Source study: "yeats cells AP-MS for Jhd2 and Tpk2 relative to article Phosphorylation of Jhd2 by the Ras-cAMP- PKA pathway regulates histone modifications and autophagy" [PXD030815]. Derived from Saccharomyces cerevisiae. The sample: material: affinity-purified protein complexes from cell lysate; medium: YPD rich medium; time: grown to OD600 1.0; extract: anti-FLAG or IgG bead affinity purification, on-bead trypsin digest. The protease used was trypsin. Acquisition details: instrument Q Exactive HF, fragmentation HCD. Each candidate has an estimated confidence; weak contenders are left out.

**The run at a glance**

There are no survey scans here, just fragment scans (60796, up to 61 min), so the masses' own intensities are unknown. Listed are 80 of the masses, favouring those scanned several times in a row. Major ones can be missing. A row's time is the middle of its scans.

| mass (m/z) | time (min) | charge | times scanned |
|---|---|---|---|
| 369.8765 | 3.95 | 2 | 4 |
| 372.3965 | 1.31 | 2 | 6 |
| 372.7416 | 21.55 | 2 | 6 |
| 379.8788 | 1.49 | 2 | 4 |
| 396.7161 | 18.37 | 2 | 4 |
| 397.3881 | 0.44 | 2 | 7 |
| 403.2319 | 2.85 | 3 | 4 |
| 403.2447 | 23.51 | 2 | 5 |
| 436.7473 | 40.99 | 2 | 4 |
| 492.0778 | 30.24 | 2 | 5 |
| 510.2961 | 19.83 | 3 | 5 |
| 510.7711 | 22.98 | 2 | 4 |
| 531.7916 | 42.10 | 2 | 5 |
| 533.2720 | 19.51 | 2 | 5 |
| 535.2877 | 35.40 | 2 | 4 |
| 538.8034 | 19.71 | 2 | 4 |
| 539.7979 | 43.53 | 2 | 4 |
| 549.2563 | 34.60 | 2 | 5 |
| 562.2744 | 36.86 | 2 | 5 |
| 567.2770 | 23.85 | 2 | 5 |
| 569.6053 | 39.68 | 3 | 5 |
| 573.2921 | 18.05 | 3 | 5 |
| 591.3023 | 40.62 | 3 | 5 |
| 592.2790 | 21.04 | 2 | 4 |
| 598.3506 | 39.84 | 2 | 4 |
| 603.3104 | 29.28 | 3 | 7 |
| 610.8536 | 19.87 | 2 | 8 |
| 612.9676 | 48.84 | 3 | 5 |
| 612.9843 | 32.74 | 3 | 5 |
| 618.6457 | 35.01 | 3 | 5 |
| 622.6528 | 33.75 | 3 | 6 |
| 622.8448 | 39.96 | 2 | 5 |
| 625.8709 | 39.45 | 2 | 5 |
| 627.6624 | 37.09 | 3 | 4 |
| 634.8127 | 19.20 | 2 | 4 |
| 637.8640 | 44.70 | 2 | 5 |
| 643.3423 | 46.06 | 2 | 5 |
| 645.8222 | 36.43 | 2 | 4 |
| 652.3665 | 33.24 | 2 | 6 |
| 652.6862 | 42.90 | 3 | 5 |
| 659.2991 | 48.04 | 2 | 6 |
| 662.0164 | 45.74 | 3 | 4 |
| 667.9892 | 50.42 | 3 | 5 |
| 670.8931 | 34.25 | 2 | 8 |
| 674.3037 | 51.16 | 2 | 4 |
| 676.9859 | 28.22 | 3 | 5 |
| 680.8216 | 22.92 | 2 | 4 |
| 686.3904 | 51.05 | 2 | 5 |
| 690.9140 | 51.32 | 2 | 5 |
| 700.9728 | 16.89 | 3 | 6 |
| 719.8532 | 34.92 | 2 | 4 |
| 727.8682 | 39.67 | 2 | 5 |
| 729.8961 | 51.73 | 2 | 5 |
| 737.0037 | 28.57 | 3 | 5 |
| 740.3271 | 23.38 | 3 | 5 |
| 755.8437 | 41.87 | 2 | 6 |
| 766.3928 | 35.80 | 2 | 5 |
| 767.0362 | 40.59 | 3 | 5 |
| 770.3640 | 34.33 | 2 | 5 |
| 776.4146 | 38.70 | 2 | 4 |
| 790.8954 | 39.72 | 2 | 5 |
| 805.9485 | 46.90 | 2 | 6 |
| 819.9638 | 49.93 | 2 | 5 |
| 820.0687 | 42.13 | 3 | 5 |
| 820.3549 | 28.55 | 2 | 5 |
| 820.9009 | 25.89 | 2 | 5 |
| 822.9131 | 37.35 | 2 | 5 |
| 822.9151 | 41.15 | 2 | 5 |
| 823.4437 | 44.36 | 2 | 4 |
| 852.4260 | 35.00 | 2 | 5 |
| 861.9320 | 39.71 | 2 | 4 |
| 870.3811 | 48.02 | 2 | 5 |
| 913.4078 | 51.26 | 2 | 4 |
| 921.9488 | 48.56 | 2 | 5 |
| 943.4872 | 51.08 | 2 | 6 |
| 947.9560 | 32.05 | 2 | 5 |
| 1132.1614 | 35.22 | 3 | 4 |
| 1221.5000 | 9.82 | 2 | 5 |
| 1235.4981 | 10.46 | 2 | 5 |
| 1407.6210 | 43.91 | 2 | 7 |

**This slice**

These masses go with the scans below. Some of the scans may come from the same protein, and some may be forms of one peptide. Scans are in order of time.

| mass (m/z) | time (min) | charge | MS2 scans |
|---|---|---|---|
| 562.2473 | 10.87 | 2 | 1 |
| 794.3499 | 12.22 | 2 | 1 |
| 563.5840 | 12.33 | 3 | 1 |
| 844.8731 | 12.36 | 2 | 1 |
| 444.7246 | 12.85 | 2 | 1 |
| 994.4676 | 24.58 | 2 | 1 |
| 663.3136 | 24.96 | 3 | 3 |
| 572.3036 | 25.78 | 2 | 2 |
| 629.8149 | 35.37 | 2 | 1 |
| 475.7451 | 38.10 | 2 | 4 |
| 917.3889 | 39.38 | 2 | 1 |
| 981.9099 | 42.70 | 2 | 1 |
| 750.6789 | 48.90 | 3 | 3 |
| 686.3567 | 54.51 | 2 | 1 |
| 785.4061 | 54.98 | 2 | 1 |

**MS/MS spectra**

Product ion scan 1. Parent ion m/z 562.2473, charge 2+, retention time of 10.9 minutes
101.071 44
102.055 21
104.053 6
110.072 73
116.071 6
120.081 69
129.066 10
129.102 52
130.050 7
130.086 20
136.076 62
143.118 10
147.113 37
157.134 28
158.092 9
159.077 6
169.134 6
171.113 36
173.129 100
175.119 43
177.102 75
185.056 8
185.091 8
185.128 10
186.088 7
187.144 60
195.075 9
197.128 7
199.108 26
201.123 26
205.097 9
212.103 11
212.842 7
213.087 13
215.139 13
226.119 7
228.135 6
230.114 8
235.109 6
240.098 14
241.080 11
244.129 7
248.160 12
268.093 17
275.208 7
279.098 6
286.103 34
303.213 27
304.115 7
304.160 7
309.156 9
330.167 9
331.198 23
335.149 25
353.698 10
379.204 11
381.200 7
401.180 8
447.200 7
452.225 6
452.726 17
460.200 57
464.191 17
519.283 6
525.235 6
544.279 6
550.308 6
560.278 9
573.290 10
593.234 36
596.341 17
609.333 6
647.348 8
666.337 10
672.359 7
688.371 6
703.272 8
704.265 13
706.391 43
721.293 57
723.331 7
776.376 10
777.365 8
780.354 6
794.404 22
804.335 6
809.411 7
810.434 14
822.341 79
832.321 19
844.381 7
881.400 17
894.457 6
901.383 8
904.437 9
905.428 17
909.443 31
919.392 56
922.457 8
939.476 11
Top hit: GFPTQEEC[Carbamidomethyl]R
Confidence: 99%
Annotation: 822.34 y(6); 177.10 a(2); 120.08 immonium F; 460.20 y(7) 2+; 721.29 y(5); 919.39 y(7); 101.07 immonium Q; 175.12 y(1); 593.23 y(4); 335.15 y(2); 102.06 immonium E; 464.19 y(3); 704.27 y(5)-NH3; 205.10 b(2); 158.09 y(1)-NH3; 901.38 y(7)-H2O; 804.34 y(6)-H2O

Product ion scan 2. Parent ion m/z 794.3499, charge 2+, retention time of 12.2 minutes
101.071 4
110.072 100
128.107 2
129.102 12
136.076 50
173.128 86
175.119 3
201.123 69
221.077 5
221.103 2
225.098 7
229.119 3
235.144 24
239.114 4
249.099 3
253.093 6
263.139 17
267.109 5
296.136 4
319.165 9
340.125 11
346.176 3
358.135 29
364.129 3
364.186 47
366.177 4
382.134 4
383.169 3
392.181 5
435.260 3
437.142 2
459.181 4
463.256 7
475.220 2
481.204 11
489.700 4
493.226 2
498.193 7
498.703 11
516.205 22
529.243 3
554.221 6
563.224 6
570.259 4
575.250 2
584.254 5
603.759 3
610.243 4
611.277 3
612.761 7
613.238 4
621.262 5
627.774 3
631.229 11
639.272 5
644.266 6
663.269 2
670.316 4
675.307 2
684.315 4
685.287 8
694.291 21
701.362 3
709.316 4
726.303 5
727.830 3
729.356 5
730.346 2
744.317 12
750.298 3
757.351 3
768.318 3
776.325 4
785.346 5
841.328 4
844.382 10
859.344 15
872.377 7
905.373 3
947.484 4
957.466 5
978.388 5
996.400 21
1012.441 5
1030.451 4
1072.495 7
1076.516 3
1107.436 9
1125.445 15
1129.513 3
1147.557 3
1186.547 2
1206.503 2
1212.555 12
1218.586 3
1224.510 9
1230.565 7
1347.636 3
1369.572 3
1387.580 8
Top hit: TVYVEHDIDGTHSD
Confidence: 99%
Annotation: 110.07 immonium H; 173.13 a(2); 201.12 b(2); 136.08 immonium Y; 364.19 b(3); 358.14 y(3); 235.14 int. VY-CO; 516.21 y(5); 694.29 y(12) 2+; 996.40 y(9); 263.14 int. VY; 859.34 y(8); 1125.45 y(10); 744.32 y(7); 1212.56 b(11)-H2O; 631.23 y(6); 340.13 y(3)-H2O; 481.20 int. VEHD; 498.70 y(9) 2+; 844.38 b(7); 1224.51 y(11); 1107.44 y(10)-H2O; 1387.58 y(12); 685.29 y(12)-H2O 2+; 1072.50 b(9); 612.76 y(11) 2+; 225.10 int. HS; 463.26 b(4); 498.19 y(5)-H2O; 1230.57 b(11); 563.22 y(10) 2+; 554.22 y(10)-H2O 2+; 253.09 int. HD; 392.18 int. YVE; 726.30 y(7)-H2O; 221.08 y(2); 978.39 y(9)-H2O; 267.11 int. EH; 957.47 b(8); 785.35 precursor-H2O 2+; 729.36 b(6); 684.32 b(12) 2+; 296.14 int. GTH; 382.13 int. EHD; 841.33 y(8)-H2O; 239.11 int. TH; 366.18 int. VEH; 459.18 y(4); 489.70 y(9)-H2O 2+; 435.26 a(4); 701.36 a(6); 229.12 int. VE; 383.17 int. GTHS; 1129.51 b(10); 529.24 int. YVEH; 727.83 b(13) 2+; 1369.57 y(12)-H2O; 603.76 y(11)-H2O 2+; 346.18 b(3)-H2O; 249.10 int. EH-H2O; 1206.50 y(11)-H2O; 221.10 int. TH-H2O; 675.31 b(12)-H2O 2+

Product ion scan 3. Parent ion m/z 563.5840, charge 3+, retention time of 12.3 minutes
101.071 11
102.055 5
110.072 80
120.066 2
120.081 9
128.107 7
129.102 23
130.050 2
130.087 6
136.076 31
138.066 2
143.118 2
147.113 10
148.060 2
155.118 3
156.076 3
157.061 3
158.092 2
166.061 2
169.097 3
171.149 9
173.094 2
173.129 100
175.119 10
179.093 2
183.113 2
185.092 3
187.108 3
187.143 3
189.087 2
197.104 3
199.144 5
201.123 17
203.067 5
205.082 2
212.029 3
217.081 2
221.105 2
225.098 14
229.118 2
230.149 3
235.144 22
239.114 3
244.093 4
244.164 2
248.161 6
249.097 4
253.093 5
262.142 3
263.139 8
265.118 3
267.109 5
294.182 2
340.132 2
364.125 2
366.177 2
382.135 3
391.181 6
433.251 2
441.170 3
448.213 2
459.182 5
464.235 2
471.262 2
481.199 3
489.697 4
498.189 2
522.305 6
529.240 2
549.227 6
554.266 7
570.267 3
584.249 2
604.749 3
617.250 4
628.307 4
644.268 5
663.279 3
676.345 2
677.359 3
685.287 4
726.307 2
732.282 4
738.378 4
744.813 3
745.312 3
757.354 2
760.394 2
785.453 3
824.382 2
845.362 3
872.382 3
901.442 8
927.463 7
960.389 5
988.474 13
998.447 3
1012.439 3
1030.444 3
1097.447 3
Compared with scan 2, the neutral mass is about 101.04 Da heavier. Recurring here: that scan's b(2). Moved by the same mass: scan 2's y(3) to 459.18 (y(4) here), y(5) to 617.25 (y(6) here), y(6) to 732.28 (y(7) here), y(7) to 845.36 (y(8) here), y(8) to 960.39 (y(9) here).
Top hit: TVYVEHDIDGTHSDT
Confidence: 98%
Annotation: 173.13 a(2); 110.07 immonium H; 136.08 immonium Y; 235.14 int. VY-CO; 201.12 b(2); 225.10 int. HS; 263.14 int. VY; 549.23 y(10) 2+; 253.09 int. HD; 102.06 y(1)-H2O; 267.11 int. EH; 960.39 y(9); 459.18 y(4); 203.07 int. SD; 249.10 int. EH-H2O; 732.28 y(7); 617.25 y(6); 745.31 y(13) 2+ 13C; 744.81 y(13) 2+; 382.14 int. EHD; 604.75 y(11)-H2O 2+; 197.10 int. HS-CO; 663.28 y(12) 2+; 1097.45 y(10); 441.17 y(4)-H2O; 239.11 int. TH; 845.36 y(8); 529.24 int. YVEH; 229.12 int. VE; 217.08 y(2)-H2O; 366.18 int. VEH; 364.13 int. EHD-H2O; 183.11 b(2)-H2O; 221.11 int. TH-H2O; 120.07 y(1)

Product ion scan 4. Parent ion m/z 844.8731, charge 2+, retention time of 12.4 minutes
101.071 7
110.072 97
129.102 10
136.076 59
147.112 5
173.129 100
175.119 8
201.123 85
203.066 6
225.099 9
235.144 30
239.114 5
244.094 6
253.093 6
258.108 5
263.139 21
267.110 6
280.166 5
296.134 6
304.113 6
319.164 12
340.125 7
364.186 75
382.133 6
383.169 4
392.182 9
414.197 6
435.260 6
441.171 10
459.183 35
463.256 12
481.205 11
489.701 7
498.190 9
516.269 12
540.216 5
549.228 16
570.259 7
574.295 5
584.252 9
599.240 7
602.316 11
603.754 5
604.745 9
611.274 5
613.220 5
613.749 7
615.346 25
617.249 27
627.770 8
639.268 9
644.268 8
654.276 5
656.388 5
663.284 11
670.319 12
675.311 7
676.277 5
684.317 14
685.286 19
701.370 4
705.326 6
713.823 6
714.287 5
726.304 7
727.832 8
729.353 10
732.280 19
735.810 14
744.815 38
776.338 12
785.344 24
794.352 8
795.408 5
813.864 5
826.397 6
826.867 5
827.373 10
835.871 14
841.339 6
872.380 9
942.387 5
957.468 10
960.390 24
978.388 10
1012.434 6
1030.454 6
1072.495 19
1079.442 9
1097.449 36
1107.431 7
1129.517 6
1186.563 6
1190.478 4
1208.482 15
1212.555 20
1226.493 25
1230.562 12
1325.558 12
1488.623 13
Same neutral mass as scan 3, in a different charge state and at about the same time. Shared peaks include that scan's y(4), y(6), y(7), y(9), y(10), y(10) 2+, y(12) 2+ and y(13) 2+.
Top hit: TVYVEHDIDGTHSDT
Confidence: 99%
Annotation: 173.13 a(2); 110.07 immonium H; 201.12 b(2); 364.19 b(3); 136.08 immonium Y; 744.82 y(13) 2+; 1097.45 y(10); 459.18 y(4); 235.14 int. VY-CO; 617.25 y(6); 1226.49 y(11); 785.34 b(14) 2+; 960.39 y(9); 263.14 int. VY; 1212.56 b(11)-H2O; 732.28 y(7); 1072.50 b(9); 549.23 y(10) 2+; 1208.48 y(11)-H2O; 684.32 b(12) 2+; 835.87 precursor-H2O 2+; 735.81 y(13)-H2O 2+; 1488.62 y(13); 776.34 b(14)-H2O 2+; 1325.56 y(12); 463.26 b(4); 1230.56 b(11); 663.28 y(12) 2+; 481.21 int. VEHD; 729.35 b(6); 441.17 y(4)-H2O; 957.47 b(8); 604.75 y(11)-H2O 2+; 392.18 int. YVE; 1079.44 y(10)-H2O; 225.10 int. HS; 727.83 b(13) 2+; 794.35 y(14) 2+; 675.31 b(12)-H2O 2+; 613.75 y(11) 2+; 599.24 y(6)-H2O; 340.13 int. HSD; 1129.52 b(10); 203.07 int. SD; 267.11 int. EH; 304.11 y(3)-H2O; 296.13 int. GTH; 435.26 a(4); 253.09 int. HD; 382.13 int. EHD; 239.11 int. TH; 942.39 y(9)-H2O; 654.28 y(12)-H2O 2+; 383.17 int. GTHS

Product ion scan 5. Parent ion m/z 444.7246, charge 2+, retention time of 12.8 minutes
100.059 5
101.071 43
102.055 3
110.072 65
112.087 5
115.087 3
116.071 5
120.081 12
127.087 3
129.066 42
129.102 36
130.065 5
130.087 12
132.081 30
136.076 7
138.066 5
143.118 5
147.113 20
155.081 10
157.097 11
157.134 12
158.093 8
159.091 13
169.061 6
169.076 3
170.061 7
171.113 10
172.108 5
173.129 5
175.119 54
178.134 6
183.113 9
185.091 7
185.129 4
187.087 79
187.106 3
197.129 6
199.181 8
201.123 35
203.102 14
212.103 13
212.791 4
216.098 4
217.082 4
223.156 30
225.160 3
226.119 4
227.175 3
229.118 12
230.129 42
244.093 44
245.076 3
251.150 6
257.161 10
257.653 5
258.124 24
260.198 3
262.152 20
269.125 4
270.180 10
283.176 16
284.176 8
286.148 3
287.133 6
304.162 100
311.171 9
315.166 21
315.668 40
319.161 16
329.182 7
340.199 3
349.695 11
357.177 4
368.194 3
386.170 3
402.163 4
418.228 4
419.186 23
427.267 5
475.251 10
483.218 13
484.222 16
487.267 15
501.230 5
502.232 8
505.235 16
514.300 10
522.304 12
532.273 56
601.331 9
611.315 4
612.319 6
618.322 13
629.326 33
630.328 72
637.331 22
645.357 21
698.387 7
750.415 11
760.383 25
Top hit: GADLIDER
Confidence: 99%
Annotation: 304.16 y(2); 532.27 y(4); 175.12 y(1); 244.09 b(3); 101.07 a(2); 129.07 b(2); 760.38 y(6); 258.12 y(4)-NH3 2+; 419.19 y(3); 645.36 y(5); 158.09 y(1)-NH3; 329.18 a(4); 287.13 y(2)-NH3; 112.09 immonium R-NH3; 357.18 b(4); 402.16 y(3)-NH3; 216.10 a(3); 102.06 immonium E; 286.15 y(2)-H2O

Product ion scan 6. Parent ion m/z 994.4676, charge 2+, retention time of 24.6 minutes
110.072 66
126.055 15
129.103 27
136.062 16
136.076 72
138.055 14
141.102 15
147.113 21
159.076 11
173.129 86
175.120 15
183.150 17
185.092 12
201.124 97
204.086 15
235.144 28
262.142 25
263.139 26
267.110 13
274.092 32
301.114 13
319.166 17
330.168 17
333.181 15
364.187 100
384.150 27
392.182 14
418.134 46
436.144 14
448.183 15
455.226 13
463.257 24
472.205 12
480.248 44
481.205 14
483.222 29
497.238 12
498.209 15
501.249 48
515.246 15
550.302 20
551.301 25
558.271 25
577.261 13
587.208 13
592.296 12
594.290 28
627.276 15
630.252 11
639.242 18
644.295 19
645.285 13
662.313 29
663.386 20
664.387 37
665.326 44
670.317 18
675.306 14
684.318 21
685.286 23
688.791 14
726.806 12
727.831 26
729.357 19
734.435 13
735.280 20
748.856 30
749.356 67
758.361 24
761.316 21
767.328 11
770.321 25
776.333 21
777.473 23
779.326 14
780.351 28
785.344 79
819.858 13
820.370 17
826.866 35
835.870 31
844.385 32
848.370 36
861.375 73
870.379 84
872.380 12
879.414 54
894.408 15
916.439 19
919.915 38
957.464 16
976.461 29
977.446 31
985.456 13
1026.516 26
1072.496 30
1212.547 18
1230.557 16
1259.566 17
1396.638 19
Relative to scan 4, the neutral mass is about 299.19 Da heavier. The peaks in common include scan 4's b(4), b(6), b(8), b(9), b(11), b(12) 2+, b(13) 2+ and b(14) 2+. Moved by the same mass, divided by the ion's charge: that scan's y(4) to 758.36 (y(7) here), y(6) to 916.44 (y(9) here), y(9) to 1259.57 (y(12) here), y(10) to 1396.64 (y(13) here), y(13) 2+ to 894.41 (y(16) 2+ here).
Top hit: TVYVEHDIDGTHSDTSVL
Confidence: 99%
Annotation: 364.19 b(3); 201.12 b(2); 173.13 a(2); 870.38 b(16)-H2O 2+; 785.34 b(14) 2+; 136.08 immonium Y; 110.07 immonium H; 919.92 b(17)-H2O 2+; 826.87 b(15)-H2O 2+; 844.39 b(7); 835.87 b(15) 2+; 1072.50 b(9); 727.83 b(13) 2+; 758.36 y(7); 463.26 b(4); 684.32 b(12) 2+; 776.33 b(14)-H2O 2+; 729.36 b(6); 916.44 y(9); 1396.64 y(13); 1212.55 b(11)-H2O; 1259.57 y(12); 957.46 b(8); 1230.56 b(11); 894.41 y(16) 2+; 481.21 int. VEHD; 392.18 int. YVE; 675.31 b(12)-H2O 2+; 985.46 precursor-H2O 2+; 592.30 b(5)

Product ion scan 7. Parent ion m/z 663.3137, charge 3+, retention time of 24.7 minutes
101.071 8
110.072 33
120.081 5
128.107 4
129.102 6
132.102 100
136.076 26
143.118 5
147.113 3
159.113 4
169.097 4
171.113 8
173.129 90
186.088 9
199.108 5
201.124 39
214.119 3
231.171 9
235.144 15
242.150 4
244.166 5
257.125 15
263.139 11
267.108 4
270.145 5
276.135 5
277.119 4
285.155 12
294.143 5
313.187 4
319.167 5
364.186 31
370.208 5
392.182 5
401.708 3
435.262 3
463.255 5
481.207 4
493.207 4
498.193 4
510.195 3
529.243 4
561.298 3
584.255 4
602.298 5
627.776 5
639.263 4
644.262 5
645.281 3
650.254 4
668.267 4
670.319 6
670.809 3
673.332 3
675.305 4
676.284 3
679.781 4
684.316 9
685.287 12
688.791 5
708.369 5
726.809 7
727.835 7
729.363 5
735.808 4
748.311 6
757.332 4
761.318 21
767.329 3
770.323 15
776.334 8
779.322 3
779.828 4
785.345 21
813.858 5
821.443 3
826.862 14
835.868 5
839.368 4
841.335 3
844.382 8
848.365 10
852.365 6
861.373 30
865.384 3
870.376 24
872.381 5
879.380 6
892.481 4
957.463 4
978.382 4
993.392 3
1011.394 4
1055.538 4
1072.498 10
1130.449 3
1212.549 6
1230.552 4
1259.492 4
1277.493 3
Same neutral mass as scan 6, at another charge and at about the same time. Recurring here: scan 6's b(6), b(7), b(8), b(9), b(12) 2+, b(13) 2+, b(14) 2+ and b(15) 2+.
Top hit: TVYVEHDIDGTHSDTSVL
Confidence: 99%
Annotation: 132.10 y(1); 173.13 a(2); 201.12 b(2); 110.07 immonium H; 364.19 b(3); 136.08 immonium Y; 870.38 b(16)-H2O 2+; 785.35 b(14) 2+; 235.14 int. VY-CO; 826.86 b(15)-H2O 2+; 263.14 int. VY; 1072.50 b(9); 684.32 b(12) 2+; 231.17 y(2); 844.38 b(7); 776.33 b(14)-H2O 2+; 727.84 b(13) 2+; 879.38 b(16) 2+; 1212.55 b(11)-H2O; 463.26 b(4); 835.87 b(15) 2+; 392.18 int. YVE; 729.36 b(6); 481.21 int. VEHD; 957.46 b(8); 267.11 int. EH; 675.31 b(12)-H2O 2+; 529.24 int. YVEH; 435.26 a(4)

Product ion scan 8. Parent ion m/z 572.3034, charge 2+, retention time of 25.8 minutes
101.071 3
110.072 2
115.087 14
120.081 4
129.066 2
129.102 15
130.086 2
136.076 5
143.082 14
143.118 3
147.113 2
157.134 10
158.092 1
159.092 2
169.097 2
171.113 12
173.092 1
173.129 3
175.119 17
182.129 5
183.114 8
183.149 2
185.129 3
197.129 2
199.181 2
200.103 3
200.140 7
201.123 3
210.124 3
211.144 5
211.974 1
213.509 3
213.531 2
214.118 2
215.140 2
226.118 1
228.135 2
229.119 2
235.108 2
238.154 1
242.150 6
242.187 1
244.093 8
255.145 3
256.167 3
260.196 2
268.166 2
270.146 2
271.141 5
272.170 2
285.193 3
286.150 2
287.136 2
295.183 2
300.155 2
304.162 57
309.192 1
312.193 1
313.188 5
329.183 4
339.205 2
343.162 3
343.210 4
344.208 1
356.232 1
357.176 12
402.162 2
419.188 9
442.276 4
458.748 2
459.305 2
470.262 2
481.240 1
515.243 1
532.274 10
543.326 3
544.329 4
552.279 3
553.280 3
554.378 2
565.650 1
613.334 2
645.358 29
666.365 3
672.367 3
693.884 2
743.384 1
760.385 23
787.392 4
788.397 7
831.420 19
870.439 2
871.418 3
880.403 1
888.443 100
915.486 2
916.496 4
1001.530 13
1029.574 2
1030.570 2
Relative to scan 5, the neutral mass is about 255.16 Da heavier. Recurring here: scan 5's y(1), y(2), y(3), y(4), y(5) and y(6).
Top hit: AAIGADLIDER
Confidence: 99%
Annotation: 888.44 y(8); 304.16 y(2); 645.36 y(5); 760.39 y(6); 831.42 y(7); 175.12 y(1); 143.08 b(2); 115.09 a(2); 1001.53 y(9); 357.18 int. IGAD; 171.11 int. IG; 157.13 int. AI-CO; 532.27 y(4); 419.19 y(3); 244.09 int. GAD; 242.15 int. AIG; 313.19 b(4); 101.07 int. GA-CO; 201.12 int. DL-CO; 143.12 int. IG-CO; 185.13 int. AI; 256.17 b(3); 285.19 a(4); 871.42 y(8)-NH3; 229.12 int. DL; 402.16 y(3)-NH3; 870.44 y(8)-H2O; 129.07 int. GA; 286.15 y(2)-H2O; 287.14 y(2)-NH3; 300.16 int. ADL; 515.24 y(4)-NH3; 481.24 b(6)-H2O; 238.15 b(3)-H2O; 158.09 y(1)-NH3

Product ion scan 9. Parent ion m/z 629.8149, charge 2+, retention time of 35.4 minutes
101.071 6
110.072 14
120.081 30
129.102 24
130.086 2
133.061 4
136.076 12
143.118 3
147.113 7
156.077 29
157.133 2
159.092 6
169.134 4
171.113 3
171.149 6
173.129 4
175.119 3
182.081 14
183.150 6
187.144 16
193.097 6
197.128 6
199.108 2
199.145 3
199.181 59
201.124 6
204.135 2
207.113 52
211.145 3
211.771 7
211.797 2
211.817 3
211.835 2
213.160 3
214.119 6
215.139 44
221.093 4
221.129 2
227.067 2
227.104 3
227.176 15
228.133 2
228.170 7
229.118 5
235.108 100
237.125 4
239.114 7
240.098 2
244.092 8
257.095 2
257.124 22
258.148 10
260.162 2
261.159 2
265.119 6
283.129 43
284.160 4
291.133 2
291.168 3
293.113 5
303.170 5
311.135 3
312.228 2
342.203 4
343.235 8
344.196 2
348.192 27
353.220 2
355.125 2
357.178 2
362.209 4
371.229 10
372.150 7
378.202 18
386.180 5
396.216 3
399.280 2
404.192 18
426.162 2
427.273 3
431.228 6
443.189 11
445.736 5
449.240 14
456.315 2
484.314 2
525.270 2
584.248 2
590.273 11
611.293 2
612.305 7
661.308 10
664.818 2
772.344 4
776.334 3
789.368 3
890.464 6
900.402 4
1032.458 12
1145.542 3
Top hit: IIDQQAWFTH
Confidence: 99%
Annotation: 199.18 a(2); 120.08 immonium F; 156.08 y(1); 257.12 y(2); 404.19 y(3); 227.18 b(2); 110.07 immonium H; 1032.46 y(8); 590.27 y(4); 443.19 int. DQQA; 661.31 y(5); 239.11 y(2)-H2O; 372.15 int. DQQ; 159.09 immonium W; 101.07 immonium Q; 386.18 y(3)-H2O; 900.40 y(7)-NH3; 772.34 y(6)-NH3; 342.20 b(3); 789.37 y(6); 1145.54 y(9); 357.18 int. IDQ

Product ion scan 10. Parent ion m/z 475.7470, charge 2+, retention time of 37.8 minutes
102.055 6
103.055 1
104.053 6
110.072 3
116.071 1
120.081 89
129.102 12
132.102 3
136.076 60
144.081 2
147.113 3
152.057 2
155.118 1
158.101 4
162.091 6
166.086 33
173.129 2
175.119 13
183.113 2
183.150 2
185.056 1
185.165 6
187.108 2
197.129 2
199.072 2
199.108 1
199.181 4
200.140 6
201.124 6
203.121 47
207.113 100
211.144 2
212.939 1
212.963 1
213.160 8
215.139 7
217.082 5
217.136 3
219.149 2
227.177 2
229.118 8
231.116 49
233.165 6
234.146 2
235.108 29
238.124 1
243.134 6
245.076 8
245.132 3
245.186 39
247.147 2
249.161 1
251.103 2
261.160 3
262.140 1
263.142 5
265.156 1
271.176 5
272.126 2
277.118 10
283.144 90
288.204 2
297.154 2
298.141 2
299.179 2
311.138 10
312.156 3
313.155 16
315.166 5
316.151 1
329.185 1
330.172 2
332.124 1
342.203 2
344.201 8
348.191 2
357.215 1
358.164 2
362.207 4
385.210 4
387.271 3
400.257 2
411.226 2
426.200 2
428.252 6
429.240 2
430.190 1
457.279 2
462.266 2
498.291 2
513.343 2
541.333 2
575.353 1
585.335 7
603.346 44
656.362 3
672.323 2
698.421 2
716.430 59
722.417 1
Top hit: AKDILDEF
Confidence: 80%
Competing matches: other - 20%
Annotation: 120.08 immonium F; 166.09 y(1); 277.12 y(2)-H2O; 102.06 immonium E; 200.14 b(2); 428.25 b(4); 315.17 b(3); 656.36 b(6); 541.33 b(5); 297.15 b(3)-H2O; 411.23 b(4)-NH3; 400.26 a(4); 183.11 b(2)-NH3; 298.14 b(3)-NH3; 513.34 a(5)

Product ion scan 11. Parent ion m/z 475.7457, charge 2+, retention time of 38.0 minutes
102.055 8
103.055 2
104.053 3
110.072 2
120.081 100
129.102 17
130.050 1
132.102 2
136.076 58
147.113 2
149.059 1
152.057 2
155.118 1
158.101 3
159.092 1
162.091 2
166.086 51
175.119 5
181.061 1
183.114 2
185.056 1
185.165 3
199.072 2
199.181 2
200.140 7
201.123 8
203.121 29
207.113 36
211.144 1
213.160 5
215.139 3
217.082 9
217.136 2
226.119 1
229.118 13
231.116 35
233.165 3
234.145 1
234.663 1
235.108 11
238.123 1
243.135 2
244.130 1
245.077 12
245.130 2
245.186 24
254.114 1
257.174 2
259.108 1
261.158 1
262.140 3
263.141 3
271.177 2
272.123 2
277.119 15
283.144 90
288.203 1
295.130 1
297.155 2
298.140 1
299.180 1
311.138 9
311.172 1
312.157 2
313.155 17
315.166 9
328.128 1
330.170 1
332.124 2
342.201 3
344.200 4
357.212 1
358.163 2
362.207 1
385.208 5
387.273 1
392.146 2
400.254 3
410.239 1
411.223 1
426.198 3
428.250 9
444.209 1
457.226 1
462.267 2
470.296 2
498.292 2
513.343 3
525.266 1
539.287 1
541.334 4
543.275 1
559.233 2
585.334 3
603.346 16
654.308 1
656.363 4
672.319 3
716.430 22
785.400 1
Top hit: AKDILDEF
Confidence: 99%
Annotation: 120.08 immonium F; 166.09 y(1); 277.12 y(2)-H2O; 315.17 b(3); 428.25 b(4); 102.06 immonium E; 200.14 b(2); 656.36 b(6); 541.33 b(5); 342.20 int. DIL; 400.25 a(4); 513.34 a(5); 297.16 b(3)-H2O; 183.11 b(2)-NH3; 358.16 int. LDE; 392.15 y(3)-H2O; 470.30 int. KDIL; 357.21 int. KDI; 411.22 b(4)-NH3; 457.23 int. DILD; 298.14 b(3)-NH3; 785.40 b(7); 410.24 b(4)-H2O; 295.13 y(2)

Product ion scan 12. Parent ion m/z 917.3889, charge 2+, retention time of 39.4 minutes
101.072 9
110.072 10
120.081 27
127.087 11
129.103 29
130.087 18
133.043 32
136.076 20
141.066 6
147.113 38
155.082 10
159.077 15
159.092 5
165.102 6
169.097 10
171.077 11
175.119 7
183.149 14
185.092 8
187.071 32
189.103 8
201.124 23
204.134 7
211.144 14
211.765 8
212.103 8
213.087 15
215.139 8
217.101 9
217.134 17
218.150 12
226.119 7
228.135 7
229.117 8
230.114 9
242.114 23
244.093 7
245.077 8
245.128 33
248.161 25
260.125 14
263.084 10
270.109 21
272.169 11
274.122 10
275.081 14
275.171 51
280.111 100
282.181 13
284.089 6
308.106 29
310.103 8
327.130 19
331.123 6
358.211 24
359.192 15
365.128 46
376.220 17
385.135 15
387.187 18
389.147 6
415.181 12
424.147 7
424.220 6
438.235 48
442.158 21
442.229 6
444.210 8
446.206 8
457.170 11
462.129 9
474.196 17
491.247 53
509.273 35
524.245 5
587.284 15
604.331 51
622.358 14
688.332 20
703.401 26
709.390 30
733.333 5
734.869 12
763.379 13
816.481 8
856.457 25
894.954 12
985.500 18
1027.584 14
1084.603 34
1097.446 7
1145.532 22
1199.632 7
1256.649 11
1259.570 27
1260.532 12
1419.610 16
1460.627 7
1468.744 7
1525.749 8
Top hit: GEDLC[Carbamidomethyl]NC[Carbamidomethyl]EFSLAYGAK
Confidence: 99%
Annotation: 275.17 y(3); 438.24 y(4); 147.11 y(1); 509.27 y(5); 133.04 immonium C(cam); 187.07 b(2); 709.39 y(7); 129.10 y(1)-H2O; 120.08 immonium F; 1259.57 y(11); 856.46 y(8); 201.12 y(2)-NH3; 1145.53 y(10); 136.08 immonium Y; 130.09 y(1)-NH3; 985.50 y(9); 387.19 a(4); 1419.61 y(12); 159.08 a(2); 622.36 y(6); 415.18 b(4); 218.15 y(2); 284.09 b(3)-H2O; 389.15 int. DLC[Carbamidomethyl]

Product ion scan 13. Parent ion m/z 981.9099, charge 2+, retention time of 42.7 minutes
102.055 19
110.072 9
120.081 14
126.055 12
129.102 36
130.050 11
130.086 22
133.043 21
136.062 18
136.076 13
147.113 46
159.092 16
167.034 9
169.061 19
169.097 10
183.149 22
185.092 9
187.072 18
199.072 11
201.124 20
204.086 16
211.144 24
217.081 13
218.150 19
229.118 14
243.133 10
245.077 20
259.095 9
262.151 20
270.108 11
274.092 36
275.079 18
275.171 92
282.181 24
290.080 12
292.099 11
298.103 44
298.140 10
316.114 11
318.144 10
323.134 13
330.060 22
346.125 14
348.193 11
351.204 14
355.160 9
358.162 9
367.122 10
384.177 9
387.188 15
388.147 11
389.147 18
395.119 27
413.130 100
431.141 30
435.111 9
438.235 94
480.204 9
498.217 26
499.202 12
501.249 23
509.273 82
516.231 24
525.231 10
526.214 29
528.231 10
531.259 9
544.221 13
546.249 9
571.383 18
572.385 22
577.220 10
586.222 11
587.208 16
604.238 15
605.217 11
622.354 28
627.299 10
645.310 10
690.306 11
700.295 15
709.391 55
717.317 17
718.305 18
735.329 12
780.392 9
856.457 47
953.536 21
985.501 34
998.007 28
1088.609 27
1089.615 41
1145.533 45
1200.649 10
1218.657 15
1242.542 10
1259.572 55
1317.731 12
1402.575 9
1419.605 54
Against scan 12, the neutral mass is about 129.04 Da heavier. Recurring here: that scan's y(5), y(6), y(7), y(8), y(9), y(10), y(11) and y(12). Moved by the same mass: that scan's b(2) to 316.11 (b(3) here), b(4) to 544.22 (b(5) here).
Top hit: EGEDLC[Carbamidomethyl]NC[Carbamidomethyl]EFSLAYGAK
Confidence: 99%
Annotation: 413.13 b(4)-H2O; 438.24 y(4); 275.17 y(3); 509.27 y(5); 709.39 y(7); 1259.57 y(11); 1419.61 y(12); 856.46 y(8); 147.11 y(1); 1145.53 y(10); 298.10 b(3)-H2O; 129.10 y(1)-H2O; 985.50 y(9); 431.14 b(4); 526.21 b(5)-H2O; 622.35 y(6); 516.23 a(5); 130.09 y(1)-NH3; 133.04 immonium C(cam); 245.08 int. ED; 201.12 y(2)-NH3; 218.15 y(2); 102.06 a(1); 169.06 b(2)-H2O; 187.07 b(2); 275.08 int. C[Carbamidomethyl]N; 389.15 int. DLC[Carbamidomethyl]; 229.12 int. DL; 120.08 immonium F; 217.08 int. ED-CO; 136.08 immonium Y; 544.22 b(5); 290.08 int. C[Carbamidomethyl]E; 348.19 int. FSL; 316.11 b(3); 1242.54 y(11)-NH3; 358.16 int. EDL; 435.11 int. C[Carbamidomethyl]NC[Carbamidomethyl]; 1402.58 y(12)-NH3

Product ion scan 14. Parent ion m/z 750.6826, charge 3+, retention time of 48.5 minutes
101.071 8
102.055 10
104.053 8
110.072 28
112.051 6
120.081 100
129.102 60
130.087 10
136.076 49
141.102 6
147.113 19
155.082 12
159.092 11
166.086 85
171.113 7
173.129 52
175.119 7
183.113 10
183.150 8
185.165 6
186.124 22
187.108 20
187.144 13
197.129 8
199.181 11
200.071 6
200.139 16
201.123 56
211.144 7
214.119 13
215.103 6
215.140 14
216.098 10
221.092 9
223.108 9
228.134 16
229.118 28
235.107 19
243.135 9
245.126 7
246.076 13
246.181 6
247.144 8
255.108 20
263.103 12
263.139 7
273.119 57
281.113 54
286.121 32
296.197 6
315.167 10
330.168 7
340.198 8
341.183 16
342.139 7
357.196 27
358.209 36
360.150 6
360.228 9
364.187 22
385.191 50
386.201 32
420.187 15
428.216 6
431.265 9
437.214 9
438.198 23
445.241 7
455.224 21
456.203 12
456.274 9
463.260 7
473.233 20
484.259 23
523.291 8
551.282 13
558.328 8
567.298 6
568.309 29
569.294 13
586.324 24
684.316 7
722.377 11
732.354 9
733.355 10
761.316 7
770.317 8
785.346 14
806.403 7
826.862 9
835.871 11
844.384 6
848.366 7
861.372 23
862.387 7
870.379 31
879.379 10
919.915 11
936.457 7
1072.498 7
Compared with scan 6, the neutral mass is about 262.11 Da heavier. Recurring here: that scan's b(2), b(3), b(4), b(7), b(9), b(12) 2+, b(14) 2+ and b(15) 2+.
Top hit: TVYVEHDIDGTHSDTSVLDF
Confidence: 90%
Annotation: 120.08 immonium F; 166.09 y(1); 201.12 b(2); 281.11 y(2); 173.13 a(2); 136.08 immonium Y; 870.38 b(16)-H2O 2+; 110.07 immonium H; 364.19 b(3); 785.35 b(14) 2+; 263.10 y(2)-H2O; 835.87 b(15) 2+; 919.92 b(17)-H2O 2+; 183.11 b(2)-H2O; 879.38 b(16) 2+; 102.06 immonium E; 826.86 b(15)-H2O 2+; 463.26 b(4); 1072.50 b(9); 684.32 b(12) 2+; 445.24 b(4)-H2O; 844.38 b(7)

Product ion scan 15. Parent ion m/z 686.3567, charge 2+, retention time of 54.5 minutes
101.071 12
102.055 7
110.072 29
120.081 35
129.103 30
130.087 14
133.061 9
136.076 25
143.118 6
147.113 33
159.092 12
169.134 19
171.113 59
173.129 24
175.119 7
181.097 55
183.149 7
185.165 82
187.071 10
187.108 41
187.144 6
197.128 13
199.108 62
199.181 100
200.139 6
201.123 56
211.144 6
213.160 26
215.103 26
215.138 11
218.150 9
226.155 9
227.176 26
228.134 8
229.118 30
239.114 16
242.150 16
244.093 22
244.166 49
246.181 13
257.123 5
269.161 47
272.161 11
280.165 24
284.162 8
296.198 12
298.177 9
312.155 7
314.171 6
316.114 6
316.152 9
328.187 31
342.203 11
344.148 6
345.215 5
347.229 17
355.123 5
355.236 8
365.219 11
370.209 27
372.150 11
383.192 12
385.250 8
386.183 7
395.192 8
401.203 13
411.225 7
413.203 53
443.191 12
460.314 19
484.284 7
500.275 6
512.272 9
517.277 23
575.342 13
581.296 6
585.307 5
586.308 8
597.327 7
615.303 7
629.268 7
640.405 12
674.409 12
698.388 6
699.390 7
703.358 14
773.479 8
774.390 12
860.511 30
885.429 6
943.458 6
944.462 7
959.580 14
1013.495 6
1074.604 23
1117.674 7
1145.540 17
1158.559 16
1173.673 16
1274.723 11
Relative to scan 9, the neutral mass is about 113.08 Da heavier. The peaks in common include that scan's b(2) and b(3). Shifted by that mass: that scan's y(1) to 269.16 (y(2) here), y(2) to 370.21 (y(3) here), y(3) to 517.28 (y(4) here), y(4) to 703.36 (y(5) here), y(5) to 774.39 (y(6) here).
Top hit: IIDQQAWFTHI
Confidence: 95%
Annotation: 199.18 a(2); 269.16 y(2); 120.08 immonium F; 110.07 immonium H; 370.21 y(3); 227.18 b(2); 517.28 y(4); 1145.54 y(9); 703.36 y(5); 443.19 int. DQQA; 159.09 immonium W; 774.39 y(6); 101.07 immonium Q; 342.20 b(3); 372.15 int. DQQ; 386.18 int. QAW; 581.30 b(5)-NH3; 885.43 y(7)-NH3

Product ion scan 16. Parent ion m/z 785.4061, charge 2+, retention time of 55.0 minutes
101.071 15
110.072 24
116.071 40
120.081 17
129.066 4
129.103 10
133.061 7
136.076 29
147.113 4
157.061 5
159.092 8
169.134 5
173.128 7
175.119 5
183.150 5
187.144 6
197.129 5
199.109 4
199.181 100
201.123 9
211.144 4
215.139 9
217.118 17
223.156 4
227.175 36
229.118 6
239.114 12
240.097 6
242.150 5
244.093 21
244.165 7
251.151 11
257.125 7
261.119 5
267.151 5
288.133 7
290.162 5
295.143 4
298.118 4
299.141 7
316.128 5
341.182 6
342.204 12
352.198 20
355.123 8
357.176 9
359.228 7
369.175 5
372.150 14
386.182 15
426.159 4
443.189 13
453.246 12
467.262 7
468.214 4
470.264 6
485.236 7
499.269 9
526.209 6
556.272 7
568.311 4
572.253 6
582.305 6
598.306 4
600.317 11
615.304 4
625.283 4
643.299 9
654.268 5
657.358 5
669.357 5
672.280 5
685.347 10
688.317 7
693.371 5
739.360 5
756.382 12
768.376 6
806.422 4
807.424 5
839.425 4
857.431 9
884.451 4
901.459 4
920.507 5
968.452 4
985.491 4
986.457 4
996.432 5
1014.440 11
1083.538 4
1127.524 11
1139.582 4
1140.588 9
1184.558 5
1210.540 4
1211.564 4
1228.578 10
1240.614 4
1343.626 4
Relative to scan 15, this peptide measures about 198.10 Da heavier. Shared peaks include scan 15's b(2) and b(3). Shifted by that mass: scan 15's y(2) to 467.26 (y(4) here), y(3) to 568.31 (y(5) here), y(5) to 901.46 (y(7) here).
Top hit: IIDQQAWFTHITP
Confidence: 99%
Annotation: 199.18 a(2); 116.07 y(1); 227.18 b(2); 110.07 immonium H; 352.20 int. THI; 120.08 immonium F; 217.12 y(2); 101.07 immonium Q; 386.18 int. QAW; 372.15 int. DQQ; 443.19 int. DQQA; 342.20 b(3); 453.25 int. THIT; 499.27 int. FTHI; 357.18 int. IDQ; 159.09 immonium W; 467.26 y(4); 485.24 int. IDQQ; 470.26 b(4); 669.36 b(6); 1240.61 b(10); 1083.54 y(9)-NH3; 901.46 y(7); 568.31 y(5); 199.11 y(2)-H2O

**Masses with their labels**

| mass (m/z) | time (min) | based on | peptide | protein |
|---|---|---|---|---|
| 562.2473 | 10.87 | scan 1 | GFPTQEEC[Carbamidomethyl]R | YEF3 |
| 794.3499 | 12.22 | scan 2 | TVYVEHDIDGTHSD | YEF3 |
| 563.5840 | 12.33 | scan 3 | TVYVEHDIDGTHSDT | YEF3 |
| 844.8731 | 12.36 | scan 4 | TVYVEHDIDGTHSDT | YEF3 |
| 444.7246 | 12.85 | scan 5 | GADLIDER | YEF3 |
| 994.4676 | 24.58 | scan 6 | TVYVEHDIDGTHSDTSVL | YEF3 |
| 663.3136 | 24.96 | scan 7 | TVYVEHDIDGTHSDTSVL | YEF3 |
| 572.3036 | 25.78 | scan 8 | AAIGADLIDER | YEF3 |
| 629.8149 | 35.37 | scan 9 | IIDQQAWFTH | YEF3 |
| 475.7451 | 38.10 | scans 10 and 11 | AKDILDEF | YEF3 |
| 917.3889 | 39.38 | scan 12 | GEDLC[Carbamidomethyl]NC[Carbamidomethyl]EFSLAYGAK | YEF3 (or a close relative) |
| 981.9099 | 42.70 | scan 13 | EGEDLC[Carbamidomethyl]NC[Carbamidomethyl]EFSLAYGAK | YEF3 (or a close relative) |
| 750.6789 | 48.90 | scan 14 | TVYVEHDIDGTHSDTSVLDF | YEF3 |
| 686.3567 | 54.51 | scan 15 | IIDQQAWFTHI | YEF3 |
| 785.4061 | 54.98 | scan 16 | IIDQQAWFTHITP | YEF3 |

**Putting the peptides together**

- Scans 1, 2, 3, 4, 5, 6, 7, 8, 9, 11, 12, 13, 14, 15 and 16: 13 peptides of Elongation factor 3A (YEF3, P16521). These scans cover residues 366-389, 400-407, 427-443 and 483-511 of its 1044 residues. 2 of the peptides could also come from a close relative. Scan 10 may belong here too.